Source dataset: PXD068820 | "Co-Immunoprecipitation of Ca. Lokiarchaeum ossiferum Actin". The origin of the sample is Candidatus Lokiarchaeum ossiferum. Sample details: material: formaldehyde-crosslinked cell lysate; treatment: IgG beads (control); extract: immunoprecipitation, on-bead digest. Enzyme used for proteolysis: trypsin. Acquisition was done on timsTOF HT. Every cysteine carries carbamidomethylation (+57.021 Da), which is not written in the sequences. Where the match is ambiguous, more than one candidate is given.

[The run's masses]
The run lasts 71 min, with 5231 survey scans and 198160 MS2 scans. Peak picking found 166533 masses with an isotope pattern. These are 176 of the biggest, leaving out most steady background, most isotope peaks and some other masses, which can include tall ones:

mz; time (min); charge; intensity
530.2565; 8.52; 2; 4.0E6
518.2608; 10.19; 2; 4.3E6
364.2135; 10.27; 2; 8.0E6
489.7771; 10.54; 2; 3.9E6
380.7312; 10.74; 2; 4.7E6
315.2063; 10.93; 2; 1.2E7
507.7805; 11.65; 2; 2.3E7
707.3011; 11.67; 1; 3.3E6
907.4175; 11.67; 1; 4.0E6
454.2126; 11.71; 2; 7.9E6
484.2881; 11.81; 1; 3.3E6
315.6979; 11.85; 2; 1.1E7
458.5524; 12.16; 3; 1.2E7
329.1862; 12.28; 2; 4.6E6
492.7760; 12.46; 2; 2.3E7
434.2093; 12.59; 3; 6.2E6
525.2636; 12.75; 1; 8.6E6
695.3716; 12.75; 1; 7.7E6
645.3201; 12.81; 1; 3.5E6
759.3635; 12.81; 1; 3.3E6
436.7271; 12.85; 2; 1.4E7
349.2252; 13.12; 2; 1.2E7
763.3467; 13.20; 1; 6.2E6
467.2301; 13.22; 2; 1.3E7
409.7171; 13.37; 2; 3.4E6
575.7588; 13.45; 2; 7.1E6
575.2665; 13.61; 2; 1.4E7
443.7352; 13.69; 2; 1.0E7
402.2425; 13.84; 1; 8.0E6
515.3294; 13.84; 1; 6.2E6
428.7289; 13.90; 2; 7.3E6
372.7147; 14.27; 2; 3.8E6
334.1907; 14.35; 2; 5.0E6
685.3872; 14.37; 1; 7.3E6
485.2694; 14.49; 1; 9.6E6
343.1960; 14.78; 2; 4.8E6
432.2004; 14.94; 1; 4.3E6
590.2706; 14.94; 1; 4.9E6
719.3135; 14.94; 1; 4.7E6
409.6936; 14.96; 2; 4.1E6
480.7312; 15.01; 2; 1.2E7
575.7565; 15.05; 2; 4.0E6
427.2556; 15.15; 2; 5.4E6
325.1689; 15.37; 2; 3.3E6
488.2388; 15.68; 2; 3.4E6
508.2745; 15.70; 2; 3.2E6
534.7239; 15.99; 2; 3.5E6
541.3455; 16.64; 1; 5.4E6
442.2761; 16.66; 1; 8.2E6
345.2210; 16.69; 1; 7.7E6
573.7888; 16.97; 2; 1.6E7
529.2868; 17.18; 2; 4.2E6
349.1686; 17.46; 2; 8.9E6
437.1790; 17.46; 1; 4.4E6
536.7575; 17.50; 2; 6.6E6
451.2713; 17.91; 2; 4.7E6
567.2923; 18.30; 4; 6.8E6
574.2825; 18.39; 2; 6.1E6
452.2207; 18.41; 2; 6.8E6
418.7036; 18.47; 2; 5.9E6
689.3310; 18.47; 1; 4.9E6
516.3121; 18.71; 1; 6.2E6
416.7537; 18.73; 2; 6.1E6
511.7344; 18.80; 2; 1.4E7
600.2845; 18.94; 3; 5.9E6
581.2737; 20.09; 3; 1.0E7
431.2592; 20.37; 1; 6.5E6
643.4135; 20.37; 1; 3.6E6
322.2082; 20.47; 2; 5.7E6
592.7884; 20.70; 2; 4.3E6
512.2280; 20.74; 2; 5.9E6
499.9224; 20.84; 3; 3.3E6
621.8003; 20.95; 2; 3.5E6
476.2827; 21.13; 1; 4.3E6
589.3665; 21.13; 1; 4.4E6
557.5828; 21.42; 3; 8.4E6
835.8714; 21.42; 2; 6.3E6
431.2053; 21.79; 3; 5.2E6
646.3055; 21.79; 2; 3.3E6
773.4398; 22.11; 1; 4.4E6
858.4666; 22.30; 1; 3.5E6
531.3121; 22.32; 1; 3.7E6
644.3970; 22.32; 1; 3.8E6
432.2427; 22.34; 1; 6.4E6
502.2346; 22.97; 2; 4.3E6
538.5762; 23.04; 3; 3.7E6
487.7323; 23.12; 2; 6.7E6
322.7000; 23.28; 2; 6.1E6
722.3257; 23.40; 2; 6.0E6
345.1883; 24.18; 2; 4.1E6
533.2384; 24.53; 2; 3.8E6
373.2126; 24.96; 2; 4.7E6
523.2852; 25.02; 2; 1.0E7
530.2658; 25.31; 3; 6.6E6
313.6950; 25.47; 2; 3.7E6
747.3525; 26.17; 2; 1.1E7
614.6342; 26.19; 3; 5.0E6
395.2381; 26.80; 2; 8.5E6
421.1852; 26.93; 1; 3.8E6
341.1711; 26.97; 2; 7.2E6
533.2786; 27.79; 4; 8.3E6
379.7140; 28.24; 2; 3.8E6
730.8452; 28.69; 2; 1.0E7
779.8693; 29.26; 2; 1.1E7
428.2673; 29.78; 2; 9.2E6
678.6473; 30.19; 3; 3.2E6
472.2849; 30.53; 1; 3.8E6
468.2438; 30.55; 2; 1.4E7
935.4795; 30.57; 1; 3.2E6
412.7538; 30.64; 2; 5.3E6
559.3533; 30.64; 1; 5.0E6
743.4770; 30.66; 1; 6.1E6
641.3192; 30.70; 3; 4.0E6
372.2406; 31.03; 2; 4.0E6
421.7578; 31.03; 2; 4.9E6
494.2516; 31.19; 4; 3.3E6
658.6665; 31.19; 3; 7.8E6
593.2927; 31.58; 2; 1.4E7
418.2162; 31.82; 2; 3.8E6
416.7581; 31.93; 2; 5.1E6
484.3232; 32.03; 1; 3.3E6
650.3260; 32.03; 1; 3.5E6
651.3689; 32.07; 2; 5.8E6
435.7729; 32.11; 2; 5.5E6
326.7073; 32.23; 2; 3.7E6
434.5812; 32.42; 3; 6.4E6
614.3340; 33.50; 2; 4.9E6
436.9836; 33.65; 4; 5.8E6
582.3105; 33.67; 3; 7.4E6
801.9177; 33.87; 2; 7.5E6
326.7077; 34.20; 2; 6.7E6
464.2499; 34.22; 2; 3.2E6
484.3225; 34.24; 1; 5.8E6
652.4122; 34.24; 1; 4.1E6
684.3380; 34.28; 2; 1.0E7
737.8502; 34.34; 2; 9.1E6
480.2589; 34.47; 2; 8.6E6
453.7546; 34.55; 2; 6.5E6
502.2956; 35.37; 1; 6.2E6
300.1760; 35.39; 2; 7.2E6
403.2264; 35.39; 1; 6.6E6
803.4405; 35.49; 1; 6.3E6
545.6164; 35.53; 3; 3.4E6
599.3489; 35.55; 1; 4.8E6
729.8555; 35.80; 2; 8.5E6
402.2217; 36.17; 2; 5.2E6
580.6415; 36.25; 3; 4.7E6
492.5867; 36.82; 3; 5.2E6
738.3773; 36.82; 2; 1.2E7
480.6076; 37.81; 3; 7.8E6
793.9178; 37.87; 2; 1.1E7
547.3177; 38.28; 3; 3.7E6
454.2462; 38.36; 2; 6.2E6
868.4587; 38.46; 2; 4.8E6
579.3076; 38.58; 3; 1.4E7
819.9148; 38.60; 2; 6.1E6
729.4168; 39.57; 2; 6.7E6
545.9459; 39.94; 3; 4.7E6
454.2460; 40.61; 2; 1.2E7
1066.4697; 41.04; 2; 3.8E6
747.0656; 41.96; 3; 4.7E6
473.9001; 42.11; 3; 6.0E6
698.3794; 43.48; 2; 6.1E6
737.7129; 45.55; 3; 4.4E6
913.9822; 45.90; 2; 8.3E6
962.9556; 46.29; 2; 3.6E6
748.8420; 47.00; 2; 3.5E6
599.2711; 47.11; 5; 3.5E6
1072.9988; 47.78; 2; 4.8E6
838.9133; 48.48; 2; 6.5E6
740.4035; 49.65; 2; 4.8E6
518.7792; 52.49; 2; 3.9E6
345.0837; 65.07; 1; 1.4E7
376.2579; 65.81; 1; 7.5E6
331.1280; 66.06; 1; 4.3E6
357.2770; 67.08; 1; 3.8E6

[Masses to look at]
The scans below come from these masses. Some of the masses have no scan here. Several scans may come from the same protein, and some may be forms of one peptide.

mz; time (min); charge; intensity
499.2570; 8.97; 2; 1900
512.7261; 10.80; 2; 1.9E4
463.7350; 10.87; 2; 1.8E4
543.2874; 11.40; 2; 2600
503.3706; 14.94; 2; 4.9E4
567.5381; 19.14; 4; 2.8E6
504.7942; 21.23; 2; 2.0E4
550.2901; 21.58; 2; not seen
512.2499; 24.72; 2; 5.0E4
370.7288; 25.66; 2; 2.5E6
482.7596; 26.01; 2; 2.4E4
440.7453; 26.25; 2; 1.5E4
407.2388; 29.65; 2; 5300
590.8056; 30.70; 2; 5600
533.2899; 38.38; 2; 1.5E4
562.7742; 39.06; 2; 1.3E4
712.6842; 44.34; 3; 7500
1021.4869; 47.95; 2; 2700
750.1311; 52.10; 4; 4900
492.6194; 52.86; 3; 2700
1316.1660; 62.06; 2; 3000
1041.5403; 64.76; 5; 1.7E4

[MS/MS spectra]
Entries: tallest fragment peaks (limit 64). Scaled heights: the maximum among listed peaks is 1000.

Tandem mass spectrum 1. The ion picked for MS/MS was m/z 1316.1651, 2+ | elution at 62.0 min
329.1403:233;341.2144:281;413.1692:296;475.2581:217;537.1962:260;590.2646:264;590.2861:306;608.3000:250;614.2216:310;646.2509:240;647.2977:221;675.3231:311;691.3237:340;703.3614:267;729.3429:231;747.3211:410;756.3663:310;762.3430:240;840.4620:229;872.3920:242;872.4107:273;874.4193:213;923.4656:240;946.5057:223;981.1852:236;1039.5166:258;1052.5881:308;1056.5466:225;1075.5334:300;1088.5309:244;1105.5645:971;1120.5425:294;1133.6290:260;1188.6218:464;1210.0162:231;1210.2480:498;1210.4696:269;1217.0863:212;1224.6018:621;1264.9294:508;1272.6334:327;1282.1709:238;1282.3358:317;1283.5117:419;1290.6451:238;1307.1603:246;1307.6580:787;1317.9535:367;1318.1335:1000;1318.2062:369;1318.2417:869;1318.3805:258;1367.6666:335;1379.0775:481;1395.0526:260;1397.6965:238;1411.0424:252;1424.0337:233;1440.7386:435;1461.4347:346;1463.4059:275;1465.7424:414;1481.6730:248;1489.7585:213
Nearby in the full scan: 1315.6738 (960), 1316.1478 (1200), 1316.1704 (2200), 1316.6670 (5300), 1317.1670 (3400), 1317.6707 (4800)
Possible peptides: {"AIASNPASNLIVMDEPFSALDAQTR": "90%"}
Protein: Vitamin B12 import ATP-binding protein BtuD (NEF87_003912, A0ABY6HVS8)
Fragment ions: 1105.5645 is y10, 1307.6580 is prec-17(2+), 675.3231 is y12(2+), 1052.5881 is b11, 590.2861 is y5, 703.3614 is y6, 1133.6290 is b12-18, 1039.5166 is y19(2+), 608.3000 is b7-17, 1307.1603 is prec-18(2+), 1088.5309 is y10-17, 1397.6965 is b14, 475.2581 is y4

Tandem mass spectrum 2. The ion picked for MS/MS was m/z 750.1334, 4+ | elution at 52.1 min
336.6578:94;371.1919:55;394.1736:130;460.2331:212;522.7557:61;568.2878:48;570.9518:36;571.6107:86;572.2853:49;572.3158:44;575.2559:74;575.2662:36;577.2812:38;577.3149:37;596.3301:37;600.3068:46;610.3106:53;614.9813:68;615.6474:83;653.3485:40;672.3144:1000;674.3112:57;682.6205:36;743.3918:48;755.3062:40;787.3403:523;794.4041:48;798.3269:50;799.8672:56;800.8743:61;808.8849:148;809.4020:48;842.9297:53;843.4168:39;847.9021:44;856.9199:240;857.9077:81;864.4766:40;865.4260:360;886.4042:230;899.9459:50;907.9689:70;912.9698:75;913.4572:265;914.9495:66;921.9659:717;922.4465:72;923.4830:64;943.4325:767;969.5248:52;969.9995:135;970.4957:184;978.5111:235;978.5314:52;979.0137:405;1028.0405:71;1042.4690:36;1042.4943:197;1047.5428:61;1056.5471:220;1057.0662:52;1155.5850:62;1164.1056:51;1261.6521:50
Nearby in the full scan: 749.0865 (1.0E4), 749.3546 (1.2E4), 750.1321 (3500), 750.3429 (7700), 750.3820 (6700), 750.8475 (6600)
Possible peptides: {"QQYSQHGGVRPFGSSLLIVGVDPDGMPR": "90%"}
Protein: Proteasome subunit alpha (NEF87_003031, A0ABY6HTK3)
Fragment ions: 672.3144 is y6, 943.4325 is y9, 921.9659 is b17(2+), 787.3403 is y7, 979.0137 is b18(2+) M+1, 865.4260 is b16(2+), 913.4572 is b17-17(2+), 856.9199 is b16-17(2+), 978.5111 is b18(2+), 886.4042 is y8, 1056.5471 is b20(2+), 460.2331 is y4, 1042.4943 is y10, 970.4957 is b18-17(2+) M+1, 808.8849 is b15(2+), 969.9995 is b18-17(2+), 394.1736 is y7(2+), 336.6578 is y6(2+), 912.9698 is b17-18(2+), 575.2559 is y5, 1028.0405 is b19(2+), 614.9813 is b17(3+), 1155.5850 is y11, 1047.5428 is b20-18(2+), 799.8672 is b15-18(2+), 371.1919 is int. VGVD, 755.3062 is b6-17, 577.2812 is b16(3+)

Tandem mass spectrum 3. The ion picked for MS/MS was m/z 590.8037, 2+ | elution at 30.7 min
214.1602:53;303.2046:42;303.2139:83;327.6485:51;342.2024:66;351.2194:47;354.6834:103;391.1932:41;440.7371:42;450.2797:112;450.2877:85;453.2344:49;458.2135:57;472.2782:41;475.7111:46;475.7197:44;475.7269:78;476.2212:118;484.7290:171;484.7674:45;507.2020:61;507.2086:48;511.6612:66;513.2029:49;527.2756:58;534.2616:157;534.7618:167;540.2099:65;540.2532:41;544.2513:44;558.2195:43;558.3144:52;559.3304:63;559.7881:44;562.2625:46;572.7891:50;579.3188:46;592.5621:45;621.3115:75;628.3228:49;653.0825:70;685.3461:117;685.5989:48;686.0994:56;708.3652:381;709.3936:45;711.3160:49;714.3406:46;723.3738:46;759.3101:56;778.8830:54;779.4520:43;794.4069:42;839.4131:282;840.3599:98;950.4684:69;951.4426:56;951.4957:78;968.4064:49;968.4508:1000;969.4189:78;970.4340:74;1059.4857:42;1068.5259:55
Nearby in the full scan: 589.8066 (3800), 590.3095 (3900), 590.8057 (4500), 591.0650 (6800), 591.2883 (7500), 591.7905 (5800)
Possible peptides: {"LVEMEEFRK": "99%"}
Protein: Vitamin B12 import ATP-binding protein BtuD (NEF87_003912, A0ABY6HVS8)
Fragment ions: 968.4508 is y7, 708.3652 is y5, 839.4131 is y6, 484.7290 is y7(2+), 534.7618 is y8(2+) M+1, 534.2616 is y8(2+), 476.2212 is y7-17(2+), 450.2797 is y3, 354.6834 is y5(2+), 303.2139 is y2, 475.7269 is y7-18(2+), 342.2024 is b3, 562.2625 is int. EEFR, 579.3188 is y4

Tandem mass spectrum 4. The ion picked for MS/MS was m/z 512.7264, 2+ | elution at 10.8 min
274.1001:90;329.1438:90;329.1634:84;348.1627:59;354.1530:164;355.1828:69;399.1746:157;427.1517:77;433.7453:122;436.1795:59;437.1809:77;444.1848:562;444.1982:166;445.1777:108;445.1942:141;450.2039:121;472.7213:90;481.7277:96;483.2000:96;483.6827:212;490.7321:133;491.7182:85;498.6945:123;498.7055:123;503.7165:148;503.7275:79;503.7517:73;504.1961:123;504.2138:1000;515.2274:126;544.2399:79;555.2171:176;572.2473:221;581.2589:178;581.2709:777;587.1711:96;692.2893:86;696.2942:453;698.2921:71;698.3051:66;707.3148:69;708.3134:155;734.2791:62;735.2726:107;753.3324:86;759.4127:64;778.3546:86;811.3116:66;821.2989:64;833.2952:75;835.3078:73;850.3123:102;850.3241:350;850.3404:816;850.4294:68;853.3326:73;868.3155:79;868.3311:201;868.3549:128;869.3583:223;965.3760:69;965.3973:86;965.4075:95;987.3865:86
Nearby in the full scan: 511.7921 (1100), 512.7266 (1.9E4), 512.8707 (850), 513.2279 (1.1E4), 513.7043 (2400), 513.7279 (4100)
Possible peptides: {"RGDDAGYDR": "99%"}
Protein: Proteasome subunit alpha (NEF87_003031, A0ABY6HTK3)
Fragment ions: 504.2138 is prec-17(2+), 850.3404 is b8, 581.2709 is y5, 444.1848 is b4, 696.2942 is y6, 572.2473 is b6, 555.2171 is b6-17, 503.7165 is prec-18(2+), 868.3549 is y8, 515.2274 is b5, 329.1634 is b3, 427.1517 is b4-17, 833.2952 is b8-17, 811.3116 is y7, 436.1795 is y3-17

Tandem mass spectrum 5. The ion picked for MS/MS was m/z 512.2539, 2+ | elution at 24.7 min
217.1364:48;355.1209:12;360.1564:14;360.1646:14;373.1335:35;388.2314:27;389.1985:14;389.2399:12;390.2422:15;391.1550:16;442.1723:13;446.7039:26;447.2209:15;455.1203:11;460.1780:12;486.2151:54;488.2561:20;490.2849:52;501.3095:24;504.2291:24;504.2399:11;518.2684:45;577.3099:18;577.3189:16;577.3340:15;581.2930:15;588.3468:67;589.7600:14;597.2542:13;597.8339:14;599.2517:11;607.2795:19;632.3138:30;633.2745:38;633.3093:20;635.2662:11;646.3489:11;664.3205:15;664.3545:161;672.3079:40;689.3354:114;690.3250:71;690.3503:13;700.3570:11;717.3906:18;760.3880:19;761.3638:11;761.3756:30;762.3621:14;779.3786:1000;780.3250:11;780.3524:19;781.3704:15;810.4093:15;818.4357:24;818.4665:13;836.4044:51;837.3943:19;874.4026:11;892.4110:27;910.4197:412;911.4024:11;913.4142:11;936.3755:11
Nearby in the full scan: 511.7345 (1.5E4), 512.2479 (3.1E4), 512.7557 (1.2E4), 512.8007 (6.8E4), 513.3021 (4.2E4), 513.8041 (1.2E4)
Possible peptides: {"LMDSSTIEK": "99%"}
Protein: Proteasome subunit alpha (NEF87_003031, A0ABY6HTK3)
Fragment ions: 779.3786 is y7, 910.4197 is y8, 664.3545 is y6, 490.2849 is y4, 217.1364 is a2, 892.4110 is y8-18, 446.7039 is y8-18(2+), 607.2795 is a6, 577.3189 is y5, 360.1564 is b3, 762.3621 is y7-17, 389.2399 is y3, 646.3489 is y6-18, 635.2662 is b6, 761.3638 is y7-18

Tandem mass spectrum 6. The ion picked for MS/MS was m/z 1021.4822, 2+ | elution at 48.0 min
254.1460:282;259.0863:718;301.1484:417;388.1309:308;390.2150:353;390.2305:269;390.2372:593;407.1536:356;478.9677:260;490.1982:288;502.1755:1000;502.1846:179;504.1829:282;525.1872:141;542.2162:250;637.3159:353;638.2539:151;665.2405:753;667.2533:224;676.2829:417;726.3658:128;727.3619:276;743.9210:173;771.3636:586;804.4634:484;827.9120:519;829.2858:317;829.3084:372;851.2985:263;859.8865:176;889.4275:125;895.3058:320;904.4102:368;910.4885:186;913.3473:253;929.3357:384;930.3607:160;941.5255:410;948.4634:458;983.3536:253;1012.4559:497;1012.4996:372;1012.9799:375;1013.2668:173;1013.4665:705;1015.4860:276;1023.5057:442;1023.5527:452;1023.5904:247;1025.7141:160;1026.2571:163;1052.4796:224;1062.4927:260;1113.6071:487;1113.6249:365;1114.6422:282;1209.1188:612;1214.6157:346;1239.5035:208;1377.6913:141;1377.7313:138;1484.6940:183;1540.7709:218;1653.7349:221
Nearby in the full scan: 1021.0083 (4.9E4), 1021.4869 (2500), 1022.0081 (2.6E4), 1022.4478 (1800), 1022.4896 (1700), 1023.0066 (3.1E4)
Possible peptides: {"[+42.0106]-SEENYYTATHLMAVTAAK": "90%"}
Protein: 3-oxoacid CoA-transferase (NEF87_000838, A0ABY6HMM1)
Fragment ions: 502.1755 is b4, 665.2405 is b5, 390.2372 is y4, 827.9120 is y15(2+), 1012.4559 is prec-18(2+), 1113.6071 is y11, 804.4634 is y8, 948.4634 is y17-17(2+), 676.2829 is b11(2+), 941.5255 is y9, 929.3357 is b7, 1012.9799 is prec-17(2+), 904.4102 is b16-17(2+), 407.1536 is int. ENY, 388.1309 is b3, 983.3536 is b8-17, 1540.7709 is y14, 1377.7313 is y13

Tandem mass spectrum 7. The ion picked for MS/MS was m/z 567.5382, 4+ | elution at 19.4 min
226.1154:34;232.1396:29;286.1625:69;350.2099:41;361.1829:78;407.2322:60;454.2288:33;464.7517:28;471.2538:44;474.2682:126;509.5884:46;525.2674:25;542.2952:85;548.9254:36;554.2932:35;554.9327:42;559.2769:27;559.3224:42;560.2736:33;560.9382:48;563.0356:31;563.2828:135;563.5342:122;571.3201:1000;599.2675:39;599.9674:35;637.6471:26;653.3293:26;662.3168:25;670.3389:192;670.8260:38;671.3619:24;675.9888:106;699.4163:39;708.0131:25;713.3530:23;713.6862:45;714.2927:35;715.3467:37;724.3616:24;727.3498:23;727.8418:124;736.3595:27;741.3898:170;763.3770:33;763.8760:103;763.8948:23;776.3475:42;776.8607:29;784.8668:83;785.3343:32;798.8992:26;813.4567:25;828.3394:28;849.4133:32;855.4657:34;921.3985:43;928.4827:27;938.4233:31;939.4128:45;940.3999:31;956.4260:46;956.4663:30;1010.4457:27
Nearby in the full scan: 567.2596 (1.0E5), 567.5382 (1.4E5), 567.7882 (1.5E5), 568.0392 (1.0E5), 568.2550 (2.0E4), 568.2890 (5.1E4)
Possible peptides: {"LPGSGGGNDVASLSQNFFIVMR selected as M+1": "35%", "something unlisted": "65%"}
Protein: 3-oxoacid CoA-transferase (NEF87_000838, A0ABY6HMM1), if the peptide is right
Fragment ions: 563.2828 is prec-17(4+) M+1, 563.5342 is prec-17(4+) M+2, 563.0356 is prec-17(4+), 956.4663 is y18(2+), 671.3619 is y11(2+)

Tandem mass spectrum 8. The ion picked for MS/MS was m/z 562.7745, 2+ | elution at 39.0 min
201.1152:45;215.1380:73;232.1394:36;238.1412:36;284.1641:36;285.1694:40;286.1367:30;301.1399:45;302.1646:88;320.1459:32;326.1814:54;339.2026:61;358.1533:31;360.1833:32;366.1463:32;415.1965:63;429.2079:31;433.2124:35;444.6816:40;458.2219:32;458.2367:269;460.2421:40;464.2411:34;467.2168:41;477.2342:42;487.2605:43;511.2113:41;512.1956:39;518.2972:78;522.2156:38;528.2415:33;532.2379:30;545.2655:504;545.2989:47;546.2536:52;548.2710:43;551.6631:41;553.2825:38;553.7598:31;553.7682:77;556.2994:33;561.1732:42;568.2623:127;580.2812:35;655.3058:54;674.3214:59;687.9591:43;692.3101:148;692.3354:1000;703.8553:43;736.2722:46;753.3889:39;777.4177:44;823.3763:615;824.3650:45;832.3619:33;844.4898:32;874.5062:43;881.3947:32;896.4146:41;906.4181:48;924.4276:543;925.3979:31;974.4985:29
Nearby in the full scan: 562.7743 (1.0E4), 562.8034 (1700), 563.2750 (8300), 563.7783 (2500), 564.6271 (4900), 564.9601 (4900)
Possible peptides: {"SLTMFSPEGR": "99%"}
Protein: Proteasome subunit alpha (NEF87_003031, A0ABY6HTK3)
Fragment ions: 692.3354 is y6, 823.3763 is y7, 924.4276 is y8, 545.2655 is y5, 458.2367 is y4, 553.7682 is prec-18(2+), 215.1380 is int. LT, 415.1965 is b4-18, 674.3214 is y6-18, 906.4181 is y8-18, 232.1394 is y2, 284.1641 is b3-18, 433.2124 is b4, 580.2812 is b5, 528.2415 is y5-17, 366.1463 is int. MFS

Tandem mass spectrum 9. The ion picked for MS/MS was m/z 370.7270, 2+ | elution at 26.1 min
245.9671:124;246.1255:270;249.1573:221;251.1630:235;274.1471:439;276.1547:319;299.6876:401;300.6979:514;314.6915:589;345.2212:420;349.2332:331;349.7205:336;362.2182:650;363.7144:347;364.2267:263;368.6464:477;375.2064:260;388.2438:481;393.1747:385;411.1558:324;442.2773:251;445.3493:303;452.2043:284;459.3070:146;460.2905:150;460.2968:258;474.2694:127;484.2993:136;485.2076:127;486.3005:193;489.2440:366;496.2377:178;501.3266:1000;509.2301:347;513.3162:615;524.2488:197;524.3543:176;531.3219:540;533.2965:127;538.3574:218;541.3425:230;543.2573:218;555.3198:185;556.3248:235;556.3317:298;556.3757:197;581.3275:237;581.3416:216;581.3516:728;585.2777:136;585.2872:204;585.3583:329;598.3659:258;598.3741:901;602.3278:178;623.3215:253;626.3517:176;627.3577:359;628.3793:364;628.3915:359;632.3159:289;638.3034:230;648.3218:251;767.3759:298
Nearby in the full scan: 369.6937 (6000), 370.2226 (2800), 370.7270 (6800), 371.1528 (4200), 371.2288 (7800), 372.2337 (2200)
Possible peptides: unidentified

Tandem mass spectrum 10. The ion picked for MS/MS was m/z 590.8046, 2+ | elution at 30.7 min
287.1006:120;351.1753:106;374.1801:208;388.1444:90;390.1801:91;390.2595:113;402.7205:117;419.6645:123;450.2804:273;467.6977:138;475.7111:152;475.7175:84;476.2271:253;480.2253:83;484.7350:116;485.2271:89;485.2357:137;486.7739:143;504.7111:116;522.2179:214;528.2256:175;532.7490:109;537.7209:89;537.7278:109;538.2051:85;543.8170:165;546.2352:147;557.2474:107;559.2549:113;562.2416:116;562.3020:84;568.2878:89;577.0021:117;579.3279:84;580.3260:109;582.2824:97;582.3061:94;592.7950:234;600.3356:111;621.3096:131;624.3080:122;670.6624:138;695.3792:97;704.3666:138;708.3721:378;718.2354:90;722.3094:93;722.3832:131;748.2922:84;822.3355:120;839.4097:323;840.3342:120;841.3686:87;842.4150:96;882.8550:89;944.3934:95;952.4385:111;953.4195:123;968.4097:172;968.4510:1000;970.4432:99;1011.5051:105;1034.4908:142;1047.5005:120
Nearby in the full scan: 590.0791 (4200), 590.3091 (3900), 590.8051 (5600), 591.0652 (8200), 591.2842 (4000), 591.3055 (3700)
The same precursor as scan 3 and at about the same time. Recurring here: scan 3's y3, y4, y5, y6, y7 and y7(2+).
Possible peptides: {"LVEMEEFRK": "99%"}
Protein: Vitamin B12 import ATP-binding protein BtuD (NEF87_003912, A0ABY6HVS8)
Fragment ions: 968.4510 is y7, 708.3721 is y5, 839.4097 is y6, 450.2804 is y3, 1034.4908 is b8, 485.2357 is y7(2+) M+1, 484.7350 is y7(2+), 582.2824 is prec-17(2+), 475.7175 is y7-18(2+), 562.3020 is y4-17, 579.3279 is y4

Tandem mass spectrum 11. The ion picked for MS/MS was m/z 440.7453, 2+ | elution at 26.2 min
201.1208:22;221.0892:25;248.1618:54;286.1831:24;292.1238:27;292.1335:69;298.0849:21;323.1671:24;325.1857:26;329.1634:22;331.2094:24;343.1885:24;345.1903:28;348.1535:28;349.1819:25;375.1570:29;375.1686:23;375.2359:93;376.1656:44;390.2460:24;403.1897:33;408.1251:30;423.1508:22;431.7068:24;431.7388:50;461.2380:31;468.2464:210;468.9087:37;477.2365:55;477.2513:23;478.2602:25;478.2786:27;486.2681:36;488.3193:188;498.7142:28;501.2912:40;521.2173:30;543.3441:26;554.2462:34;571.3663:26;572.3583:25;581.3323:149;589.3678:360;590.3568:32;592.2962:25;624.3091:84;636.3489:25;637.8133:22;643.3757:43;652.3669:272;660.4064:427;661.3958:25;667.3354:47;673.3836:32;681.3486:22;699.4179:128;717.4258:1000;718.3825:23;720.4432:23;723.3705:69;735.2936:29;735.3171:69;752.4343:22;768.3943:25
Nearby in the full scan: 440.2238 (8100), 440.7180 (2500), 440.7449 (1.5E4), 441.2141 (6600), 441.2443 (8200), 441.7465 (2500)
Possible peptides: {"YGATLVTR": "99%"}
Protein: Proteasome subunit alpha (NEF87_003031, A0ABY6HTK3)
Fragment ions: 717.4258 is y7, 660.4064 is y6, 589.3678 is y5, 488.3193 is y4, 699.4179 is y7-18, 375.2359 is y3, 431.7388 is prec-18(2+), 643.3757 is y6-17, 221.0892 is b2, 286.1831 is y5-18(2+), 375.1686 is b4-18

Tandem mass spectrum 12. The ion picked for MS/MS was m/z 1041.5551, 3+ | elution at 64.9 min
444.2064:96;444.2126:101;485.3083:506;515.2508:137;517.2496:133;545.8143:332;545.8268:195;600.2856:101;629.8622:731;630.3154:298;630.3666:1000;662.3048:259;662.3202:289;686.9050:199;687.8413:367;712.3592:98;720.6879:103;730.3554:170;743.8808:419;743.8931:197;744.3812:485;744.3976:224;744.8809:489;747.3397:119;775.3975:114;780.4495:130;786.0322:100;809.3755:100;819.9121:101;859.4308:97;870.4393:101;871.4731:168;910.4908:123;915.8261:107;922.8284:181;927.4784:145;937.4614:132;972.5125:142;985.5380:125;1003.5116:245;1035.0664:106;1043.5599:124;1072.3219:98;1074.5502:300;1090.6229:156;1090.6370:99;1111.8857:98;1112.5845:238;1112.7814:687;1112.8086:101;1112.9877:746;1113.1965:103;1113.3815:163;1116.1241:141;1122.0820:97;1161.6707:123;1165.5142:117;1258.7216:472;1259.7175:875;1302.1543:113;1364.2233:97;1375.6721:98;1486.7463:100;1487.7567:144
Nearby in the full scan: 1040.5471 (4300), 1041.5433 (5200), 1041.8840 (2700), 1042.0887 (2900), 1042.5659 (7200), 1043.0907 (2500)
Possible peptides: unassigned

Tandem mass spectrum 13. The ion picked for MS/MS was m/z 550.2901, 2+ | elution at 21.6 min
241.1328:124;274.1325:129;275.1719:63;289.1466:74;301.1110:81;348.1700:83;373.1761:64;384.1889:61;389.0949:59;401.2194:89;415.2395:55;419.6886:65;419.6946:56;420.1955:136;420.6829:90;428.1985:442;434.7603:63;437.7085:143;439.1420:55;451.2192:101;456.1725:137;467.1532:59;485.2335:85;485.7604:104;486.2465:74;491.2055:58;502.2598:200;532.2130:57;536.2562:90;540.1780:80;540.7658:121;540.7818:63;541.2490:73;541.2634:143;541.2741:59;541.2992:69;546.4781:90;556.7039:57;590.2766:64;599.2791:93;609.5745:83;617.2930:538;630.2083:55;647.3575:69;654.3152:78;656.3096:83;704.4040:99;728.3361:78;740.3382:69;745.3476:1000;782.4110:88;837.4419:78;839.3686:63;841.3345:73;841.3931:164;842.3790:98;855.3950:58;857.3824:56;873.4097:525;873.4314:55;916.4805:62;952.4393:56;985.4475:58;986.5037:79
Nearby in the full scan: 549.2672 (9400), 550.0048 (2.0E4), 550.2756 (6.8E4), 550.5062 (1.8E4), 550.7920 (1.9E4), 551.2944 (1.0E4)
Possible peptides: {"LLQQDTPER": "99%"}
Protein: Trehalose/maltose import ATP-binding protein MalK (NEF87_002756, A0ABY6HV50)
Fragment ions: 745.3476 is y6, 617.2930 is y5, 873.4097 is y7, 428.1985 is y7-18(2+), 502.2598 is y4, 599.2791 is y5-18, 401.2194 is y3, 485.2335 is y4-17, 986.5037 is y8, 373.1761 is y6(2+), 384.1889 is y3-17, 855.3950 is y7-18

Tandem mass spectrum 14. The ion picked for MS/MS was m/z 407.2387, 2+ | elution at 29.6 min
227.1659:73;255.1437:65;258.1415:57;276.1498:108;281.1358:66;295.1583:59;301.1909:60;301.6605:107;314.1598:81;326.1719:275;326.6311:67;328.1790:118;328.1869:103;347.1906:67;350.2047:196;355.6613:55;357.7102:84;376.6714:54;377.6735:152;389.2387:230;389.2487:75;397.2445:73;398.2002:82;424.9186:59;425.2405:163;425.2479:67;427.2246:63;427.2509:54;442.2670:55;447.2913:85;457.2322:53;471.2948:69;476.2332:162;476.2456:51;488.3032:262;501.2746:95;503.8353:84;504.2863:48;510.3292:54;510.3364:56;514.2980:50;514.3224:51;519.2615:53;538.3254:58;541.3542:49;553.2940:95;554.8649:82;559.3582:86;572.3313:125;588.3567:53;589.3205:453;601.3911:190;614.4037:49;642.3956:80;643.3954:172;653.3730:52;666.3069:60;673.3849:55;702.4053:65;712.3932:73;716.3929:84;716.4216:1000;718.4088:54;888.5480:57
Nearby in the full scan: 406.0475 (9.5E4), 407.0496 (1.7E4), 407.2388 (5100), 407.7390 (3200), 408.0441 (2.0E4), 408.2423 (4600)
Possible peptides: {"PDIVLEK": "95%"}
Protein: Trehalose/maltose import ATP-binding protein MalK (NEF87_002756, A0ABY6HV50)
Fragment ions: 716.4216 is y6, 326.1719 is b3, 389.2387 is y3, 350.2047 is y6-17(2+), 601.3911 is y5, 425.2405 is b4, 328.1869 is int. DIV, 397.2445 is a4, 538.3254 is b5, 510.3292 is a5

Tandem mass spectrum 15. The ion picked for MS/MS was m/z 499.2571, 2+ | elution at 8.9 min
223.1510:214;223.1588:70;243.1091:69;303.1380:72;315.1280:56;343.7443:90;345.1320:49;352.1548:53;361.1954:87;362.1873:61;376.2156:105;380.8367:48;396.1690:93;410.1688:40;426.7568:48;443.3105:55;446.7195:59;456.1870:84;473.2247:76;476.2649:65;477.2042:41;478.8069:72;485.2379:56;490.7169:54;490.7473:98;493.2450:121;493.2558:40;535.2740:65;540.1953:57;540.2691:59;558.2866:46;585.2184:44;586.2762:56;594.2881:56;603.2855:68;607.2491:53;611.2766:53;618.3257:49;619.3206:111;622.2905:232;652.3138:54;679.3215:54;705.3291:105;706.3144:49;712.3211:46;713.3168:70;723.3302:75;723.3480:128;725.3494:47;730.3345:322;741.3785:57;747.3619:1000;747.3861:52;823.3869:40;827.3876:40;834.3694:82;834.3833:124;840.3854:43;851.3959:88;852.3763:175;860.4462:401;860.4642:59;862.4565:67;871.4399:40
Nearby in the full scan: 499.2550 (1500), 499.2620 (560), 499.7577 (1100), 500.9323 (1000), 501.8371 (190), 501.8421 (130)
Possible peptides: {"HIQNETQK": "99%"}
Protein: Methylene-tetrahydrofolate reductase C-terminal-like domain-containing protein (NEF87_002407, A0ABY6HTC0)
Fragment ions: 747.3619 is y6, 860.4462 is y7, 730.3345 is y6-17, 622.2905 is b5, 723.3480 is b6, 376.2156 is y3, 705.3291 is b6-18, 490.7473 is prec-17(2+), 851.3959 is b7, 361.1954 is b3-18, 834.3694 is b7-17, 303.1380 is b5-17(2+), 223.1588 is a2, 243.1091 is int. QN, 362.1873 is b3-17, 485.2379 is int. IQNE, 706.3144 is b6-17, 493.2558 is b4

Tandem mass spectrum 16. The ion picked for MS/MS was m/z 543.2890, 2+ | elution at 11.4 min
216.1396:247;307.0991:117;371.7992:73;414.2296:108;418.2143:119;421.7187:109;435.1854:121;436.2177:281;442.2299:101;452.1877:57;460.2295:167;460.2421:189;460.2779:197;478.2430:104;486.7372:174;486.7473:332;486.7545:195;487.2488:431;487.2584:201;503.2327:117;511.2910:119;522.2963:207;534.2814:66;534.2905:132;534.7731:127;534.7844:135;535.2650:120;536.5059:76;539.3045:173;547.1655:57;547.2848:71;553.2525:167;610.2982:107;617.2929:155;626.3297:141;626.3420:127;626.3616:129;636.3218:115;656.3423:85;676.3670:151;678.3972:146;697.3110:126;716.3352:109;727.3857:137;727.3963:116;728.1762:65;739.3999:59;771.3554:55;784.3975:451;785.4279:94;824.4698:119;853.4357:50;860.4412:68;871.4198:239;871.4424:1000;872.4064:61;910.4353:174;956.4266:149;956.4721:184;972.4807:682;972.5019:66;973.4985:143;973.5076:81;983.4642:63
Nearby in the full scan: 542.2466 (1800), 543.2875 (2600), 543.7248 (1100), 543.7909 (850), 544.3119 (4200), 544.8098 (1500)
Possible peptides: {"ITSGTSHQVR": "99%"}
Protein: Metalloprotease TldD/E C-terminal domain-containing protein (NEF87_003203, A0ABY6HTS7)
Fragment ions: 871.4424 is y8, 972.4807 is y9, 784.3975 is y7, 486.7473 is y9(2+), 436.2177 is y8(2+), 460.2421 is b5, 539.3045 is y4, 727.3857 is y6, 534.7731 is prec-17(2+), 626.3420 is y5, 442.2299 is b5-18, 534.2814 is prec-18(2+), 853.4357 is y8-18

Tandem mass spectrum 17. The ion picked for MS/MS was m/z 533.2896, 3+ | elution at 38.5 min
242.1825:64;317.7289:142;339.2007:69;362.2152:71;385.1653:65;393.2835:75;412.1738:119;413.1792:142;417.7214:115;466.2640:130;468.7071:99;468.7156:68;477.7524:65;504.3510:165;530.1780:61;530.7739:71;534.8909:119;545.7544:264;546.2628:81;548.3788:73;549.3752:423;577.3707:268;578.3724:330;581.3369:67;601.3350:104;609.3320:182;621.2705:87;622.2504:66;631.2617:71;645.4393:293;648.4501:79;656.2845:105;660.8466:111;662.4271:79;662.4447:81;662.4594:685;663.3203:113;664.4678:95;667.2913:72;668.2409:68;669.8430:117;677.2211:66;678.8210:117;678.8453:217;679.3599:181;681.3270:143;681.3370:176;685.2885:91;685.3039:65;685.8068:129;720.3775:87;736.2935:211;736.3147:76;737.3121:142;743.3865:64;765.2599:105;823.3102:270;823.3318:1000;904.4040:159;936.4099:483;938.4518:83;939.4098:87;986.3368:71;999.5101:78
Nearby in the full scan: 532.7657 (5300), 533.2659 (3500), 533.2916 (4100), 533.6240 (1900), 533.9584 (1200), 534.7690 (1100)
Possible peptides: {"IKPPLIISDDETEK": "90%"}
Protein: Acetylornithine/succinyldiaminopimelate aminotransferase (NEF87_003920, A0ABY6HVS6)
Fragment ions: 823.3318 is y7, 662.4594 is b6, 936.4099 is y8, 549.3752 is b5, 645.4393 is b6-17, 678.8453 is y12(2+), 736.2935 is y6, 412.1738 is y7(2+), 669.8430 is y12-18(2+), 621.2705 is y5, 468.7156 is y8(2+), 242.1825 is b2

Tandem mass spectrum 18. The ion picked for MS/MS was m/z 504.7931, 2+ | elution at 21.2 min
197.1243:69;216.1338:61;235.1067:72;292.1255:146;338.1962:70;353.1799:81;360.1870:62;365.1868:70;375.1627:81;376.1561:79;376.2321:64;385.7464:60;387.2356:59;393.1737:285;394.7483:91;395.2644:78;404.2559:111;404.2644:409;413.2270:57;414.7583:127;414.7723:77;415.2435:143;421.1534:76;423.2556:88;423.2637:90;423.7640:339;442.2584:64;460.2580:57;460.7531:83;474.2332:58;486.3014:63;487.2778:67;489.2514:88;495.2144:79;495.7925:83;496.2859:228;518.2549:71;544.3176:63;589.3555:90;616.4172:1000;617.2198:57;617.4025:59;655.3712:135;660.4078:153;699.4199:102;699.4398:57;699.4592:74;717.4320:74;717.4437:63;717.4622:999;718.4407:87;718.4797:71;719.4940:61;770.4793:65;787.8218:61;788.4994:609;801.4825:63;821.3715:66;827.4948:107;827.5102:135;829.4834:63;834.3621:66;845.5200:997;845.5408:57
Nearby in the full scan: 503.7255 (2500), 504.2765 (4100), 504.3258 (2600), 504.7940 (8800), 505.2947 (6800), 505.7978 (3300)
Against scan 11, this peptide measures about 128.10 Da heavier. Shifted by that mass: scan 11's y4 to 616.4172 (y5 here), y5 to 717.4622 (y6 here), y6 to 788.4994 (y7 here), y7 to 845.5200 (y8 here).
Possible peptides: {"YGATLVTRK": "99%"}
Protein: Proteasome subunit alpha (NEF87_003031, A0ABY6HTK3)
Fragment ions: 616.4172 is y5, 717.4622 is y6, 845.5200 is y8, 788.4994 is y7, 404.2644 is y3, 393.1737 is b4, 496.2859 is prec-17(2+), 292.1255 is b3, 827.5102 is y8-18, 414.7583 is y8-17(2+), 394.7483 is y7(2+), 423.2637 is y8(2+), 495.7925 is prec-18(2+), 375.1627 is b4-18, 699.4592 is y6-18, 770.4793 is y7-18, 486.3014 is y4-17, 385.7464 is y7-18(2+), 387.2356 is y3-17

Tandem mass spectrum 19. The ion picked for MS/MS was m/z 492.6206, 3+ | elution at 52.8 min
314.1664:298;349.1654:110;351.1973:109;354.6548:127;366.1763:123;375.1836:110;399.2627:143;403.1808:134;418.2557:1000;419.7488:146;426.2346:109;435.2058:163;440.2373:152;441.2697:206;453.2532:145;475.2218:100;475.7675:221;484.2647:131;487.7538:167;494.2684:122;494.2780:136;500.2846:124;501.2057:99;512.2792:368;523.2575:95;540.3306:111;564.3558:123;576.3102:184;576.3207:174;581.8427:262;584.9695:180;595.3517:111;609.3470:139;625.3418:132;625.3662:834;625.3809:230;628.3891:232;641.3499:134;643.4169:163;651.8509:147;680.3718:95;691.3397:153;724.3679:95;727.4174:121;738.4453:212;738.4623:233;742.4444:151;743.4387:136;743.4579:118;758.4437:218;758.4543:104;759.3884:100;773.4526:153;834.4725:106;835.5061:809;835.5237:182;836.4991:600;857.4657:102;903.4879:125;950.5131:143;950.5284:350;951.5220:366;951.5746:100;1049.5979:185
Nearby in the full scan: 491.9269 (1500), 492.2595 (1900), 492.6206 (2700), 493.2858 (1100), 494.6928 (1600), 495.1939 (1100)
Possible peptides: {"EAIIVDPLLDHLK": "99%"}
Protein: Hydroxyacylglutathione hydrolase (NEF87_000318, A0ABY6HKI3)
Fragment ions: 418.2557 is y7(2+), 625.3662 is y5, 835.5061 is y7, 512.2792 is y4, 950.5284 is y8, 314.1664 is b3, 581.8427 is y10(2+), 475.7675 is y8(2+), 738.4453 is y6, 441.2697 is int. IIVD, 1049.5979 is y9, 576.3102 is int. PLLDH, 641.3499 is b6, 366.1763 is int. LDH, 494.2684 is y4-18

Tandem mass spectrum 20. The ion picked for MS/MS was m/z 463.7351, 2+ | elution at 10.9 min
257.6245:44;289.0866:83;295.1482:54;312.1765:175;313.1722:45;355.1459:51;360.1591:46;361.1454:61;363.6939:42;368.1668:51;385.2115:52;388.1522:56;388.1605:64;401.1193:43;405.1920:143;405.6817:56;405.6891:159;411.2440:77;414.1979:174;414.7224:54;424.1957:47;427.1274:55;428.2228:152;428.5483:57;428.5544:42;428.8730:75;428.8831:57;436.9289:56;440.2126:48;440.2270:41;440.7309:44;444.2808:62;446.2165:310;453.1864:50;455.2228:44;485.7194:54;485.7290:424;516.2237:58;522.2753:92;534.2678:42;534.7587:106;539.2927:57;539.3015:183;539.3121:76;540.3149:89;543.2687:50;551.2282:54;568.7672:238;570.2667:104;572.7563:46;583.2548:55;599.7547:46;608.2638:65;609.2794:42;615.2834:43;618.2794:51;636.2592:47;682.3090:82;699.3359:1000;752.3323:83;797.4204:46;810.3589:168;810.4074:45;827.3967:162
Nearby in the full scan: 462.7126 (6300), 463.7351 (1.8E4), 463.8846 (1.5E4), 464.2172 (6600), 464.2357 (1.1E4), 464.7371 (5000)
Possible peptides: {"VQCQVHR": "99%"}
Protein: Proteasome subunit alpha (NEF87_003031, A0ABY6HTK3)
Fragment ions: 699.3359 is y5, 539.3015 is y4, 312.1765 is y2, 414.1979 is y6(2+), 810.3589 is y6-17, 827.3967 is y6, 405.6891 is y6-17(2+), 522.2753 is y4-17, 752.3323 is b6, 682.3090 is y5-17, 411.2440 is y3, 388.1605 is b3, 516.2237 is b4, 295.1482 is y2-17, 368.1668 is b6-17(2+), 455.2228 is prec-17(2+), 615.2834 is b5

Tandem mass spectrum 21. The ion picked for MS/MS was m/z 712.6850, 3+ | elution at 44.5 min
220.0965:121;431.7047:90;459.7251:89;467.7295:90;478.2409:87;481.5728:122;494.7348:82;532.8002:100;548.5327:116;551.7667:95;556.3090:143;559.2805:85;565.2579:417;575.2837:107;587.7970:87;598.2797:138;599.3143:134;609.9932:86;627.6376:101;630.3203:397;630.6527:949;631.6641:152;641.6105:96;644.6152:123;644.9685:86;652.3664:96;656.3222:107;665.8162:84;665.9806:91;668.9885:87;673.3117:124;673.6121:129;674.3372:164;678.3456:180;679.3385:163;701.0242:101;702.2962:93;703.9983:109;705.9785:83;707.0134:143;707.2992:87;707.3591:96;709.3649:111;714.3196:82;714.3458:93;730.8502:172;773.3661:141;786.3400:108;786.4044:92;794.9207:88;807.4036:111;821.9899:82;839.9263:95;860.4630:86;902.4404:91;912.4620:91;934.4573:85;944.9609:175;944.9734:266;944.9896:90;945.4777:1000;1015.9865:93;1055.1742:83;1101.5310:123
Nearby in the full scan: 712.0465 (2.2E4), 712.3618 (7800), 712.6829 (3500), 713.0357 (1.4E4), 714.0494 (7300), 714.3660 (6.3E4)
Possible peptides: {"GYHGSSLALSGATQQIGMAMR": "90%"}
Protein: Acetylornithine/succinyldiaminopimelate aminotransferase (NEF87_003920, A0ABY6HVS6)
Fragment ions: 565.2579 is y5, 678.3456 is y6, 707.0134 is prec-17(3+), 773.3661 is b8, 1101.5310 is b12, 786.4044 is b16(2+), 467.7295 is y8(2+), 478.2409 is b10-18(2+), 934.4573 is y8, 665.8162 is b14(2+)

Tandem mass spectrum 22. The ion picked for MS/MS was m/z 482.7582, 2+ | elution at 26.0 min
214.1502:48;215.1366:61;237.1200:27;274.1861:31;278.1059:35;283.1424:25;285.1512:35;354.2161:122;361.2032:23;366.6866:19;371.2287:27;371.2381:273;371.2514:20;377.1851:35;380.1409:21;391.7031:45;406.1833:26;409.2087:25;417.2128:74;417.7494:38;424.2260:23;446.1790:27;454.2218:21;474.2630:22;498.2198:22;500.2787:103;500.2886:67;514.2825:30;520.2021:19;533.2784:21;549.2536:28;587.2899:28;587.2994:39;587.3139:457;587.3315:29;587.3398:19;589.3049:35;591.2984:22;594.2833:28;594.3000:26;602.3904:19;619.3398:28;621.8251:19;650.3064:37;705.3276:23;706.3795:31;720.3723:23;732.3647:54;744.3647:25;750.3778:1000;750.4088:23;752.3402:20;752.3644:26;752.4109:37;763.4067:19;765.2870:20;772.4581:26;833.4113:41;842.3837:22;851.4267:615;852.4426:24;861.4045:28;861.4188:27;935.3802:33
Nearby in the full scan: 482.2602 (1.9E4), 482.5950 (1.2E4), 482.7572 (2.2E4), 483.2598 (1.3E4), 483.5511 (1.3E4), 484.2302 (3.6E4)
Possible peptides: {"LTYSEPVR": "99%"}
Protein: Proteasome subunit alpha (NEF87_003031, A0ABY6HTK3)
Fragment ions: 750.3778 is y6, 851.4267 is y7, 587.3139 is y5, 371.2381 is y3, 354.2161 is y3-17, 500.2787 is y4, 417.2128 is y7-18(2+), 215.1366 is b2, 732.3647 is y6-18, 833.4113 is y7-18, 285.1512 is y5-18(2+), 274.1861 is y2, 594.2833 is b5, 380.1409 is int. YSE, 366.6866 is y6-18(2+)

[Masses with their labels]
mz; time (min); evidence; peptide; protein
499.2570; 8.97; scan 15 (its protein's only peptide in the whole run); HIQNETQK; Methylene-tetrahydrofolate reductase C-terminal-like domain-containing protein (A0ABY6HTC0) (rests on one peptide)
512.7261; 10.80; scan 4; RGDDAGYDR; Proteasome subunit alpha (A0ABY6HTK3)
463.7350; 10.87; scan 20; VQCQVHR; Proteasome subunit alpha (A0ABY6HTK3)
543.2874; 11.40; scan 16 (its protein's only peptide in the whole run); ITSGTSHQVR; Metalloprotease TldD/E C-terminal domain-containing protein (A0ABY6HTS7) (rests on one peptide)
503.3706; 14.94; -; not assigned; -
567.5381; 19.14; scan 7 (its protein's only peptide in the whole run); LPGSGGGNDVASLSQNFFIVMR selected as M+1 (only a guess); 3-oxoacid CoA-transferase (A0ABY6HMM1), if the peptide is right (rests on one peptide)
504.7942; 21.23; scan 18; YGATLVTRK; Proteasome subunit alpha (A0ABY6HTK3)
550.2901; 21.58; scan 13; LLQQDTPER; Trehalose/maltose import ATP-binding protein MalK (A0ABY6HV50)
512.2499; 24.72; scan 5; LMDSSTIEK; Proteasome subunit alpha (A0ABY6HTK3)
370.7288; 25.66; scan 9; not assigned; -
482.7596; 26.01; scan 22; LTYSEPVR; Proteasome subunit alpha (A0ABY6HTK3)
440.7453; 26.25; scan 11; YGATLVTR; Proteasome subunit alpha (A0ABY6HTK3)
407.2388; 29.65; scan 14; PDIVLEK; Trehalose/maltose import ATP-binding protein MalK (A0ABY6HV50)
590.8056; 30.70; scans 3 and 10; LVEMEEFRK; Vitamin B12 import ATP-binding protein BtuD (A0ABY6HVS8)
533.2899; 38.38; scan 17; IKPPLIISDDETEK; Acetylornithine/succinyldiaminopimelate aminotransferase (A0ABY6HVS6)
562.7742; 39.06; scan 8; SLTMFSPEGR; Proteasome subunit alpha (A0ABY6HTK3)
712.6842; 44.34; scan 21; GYHGSSLALSGATQQIGMAMR; Acetylornithine/succinyldiaminopimelate aminotransferase (A0ABY6HVS6)
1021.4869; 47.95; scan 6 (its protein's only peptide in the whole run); [+42.0106]-SEENYYTATHLMAVTAAK; 3-oxoacid CoA-transferase (A0ABY6HMM1) (rests on one peptide)
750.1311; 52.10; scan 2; QQYSQHGGVRPFGSSLLIVGVDPDGMPR; Proteasome subunit alpha (A0ABY6HTK3)
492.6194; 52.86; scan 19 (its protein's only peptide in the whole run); EAIIVDPLLDHLK; Hydroxyacylglutathione hydrolase (A0ABY6HKI3) (rests on one peptide)
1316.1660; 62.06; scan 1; AIASNPASNLIVMDEPFSALDAQTR; Vitamin B12 import ATP-binding protein BtuD (A0ABY6HVS8)
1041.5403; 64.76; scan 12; not assigned; -

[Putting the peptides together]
- Scans 1, 3 and 10: 2 peptides of Vitamin B12 import ATP-binding protein BtuD (NEF87_003912, A0ABY6HVS8). These scans cover residues 124-132 and 151-175 of its 250 residues.
- Scans 2, 4, 5, 8, 11, 18, 20 and 22: 8 peptides of Proteasome subunit alpha (NEF87_003031, A0ABY6HTK3). These scans cover residues 4-22, 46-54, 59-67, 95-109 and 122-149 of its 236 residues.
- Scans 13 and 14: 2 peptides of Trehalose/maltose import ATP-binding protein MalK (NEF87_002756, A0ABY6HV50). These scans cover residues 2-8 and 213-221 of its 379 residues.
- Scans 17 and 21: 2 peptides of Acetylornithine/succinyldiaminopimelate aminotransferase (NEF87_003920, A0ABY6HVS6). These scans cover residues 162-182 and 450-463 of its 480 residues.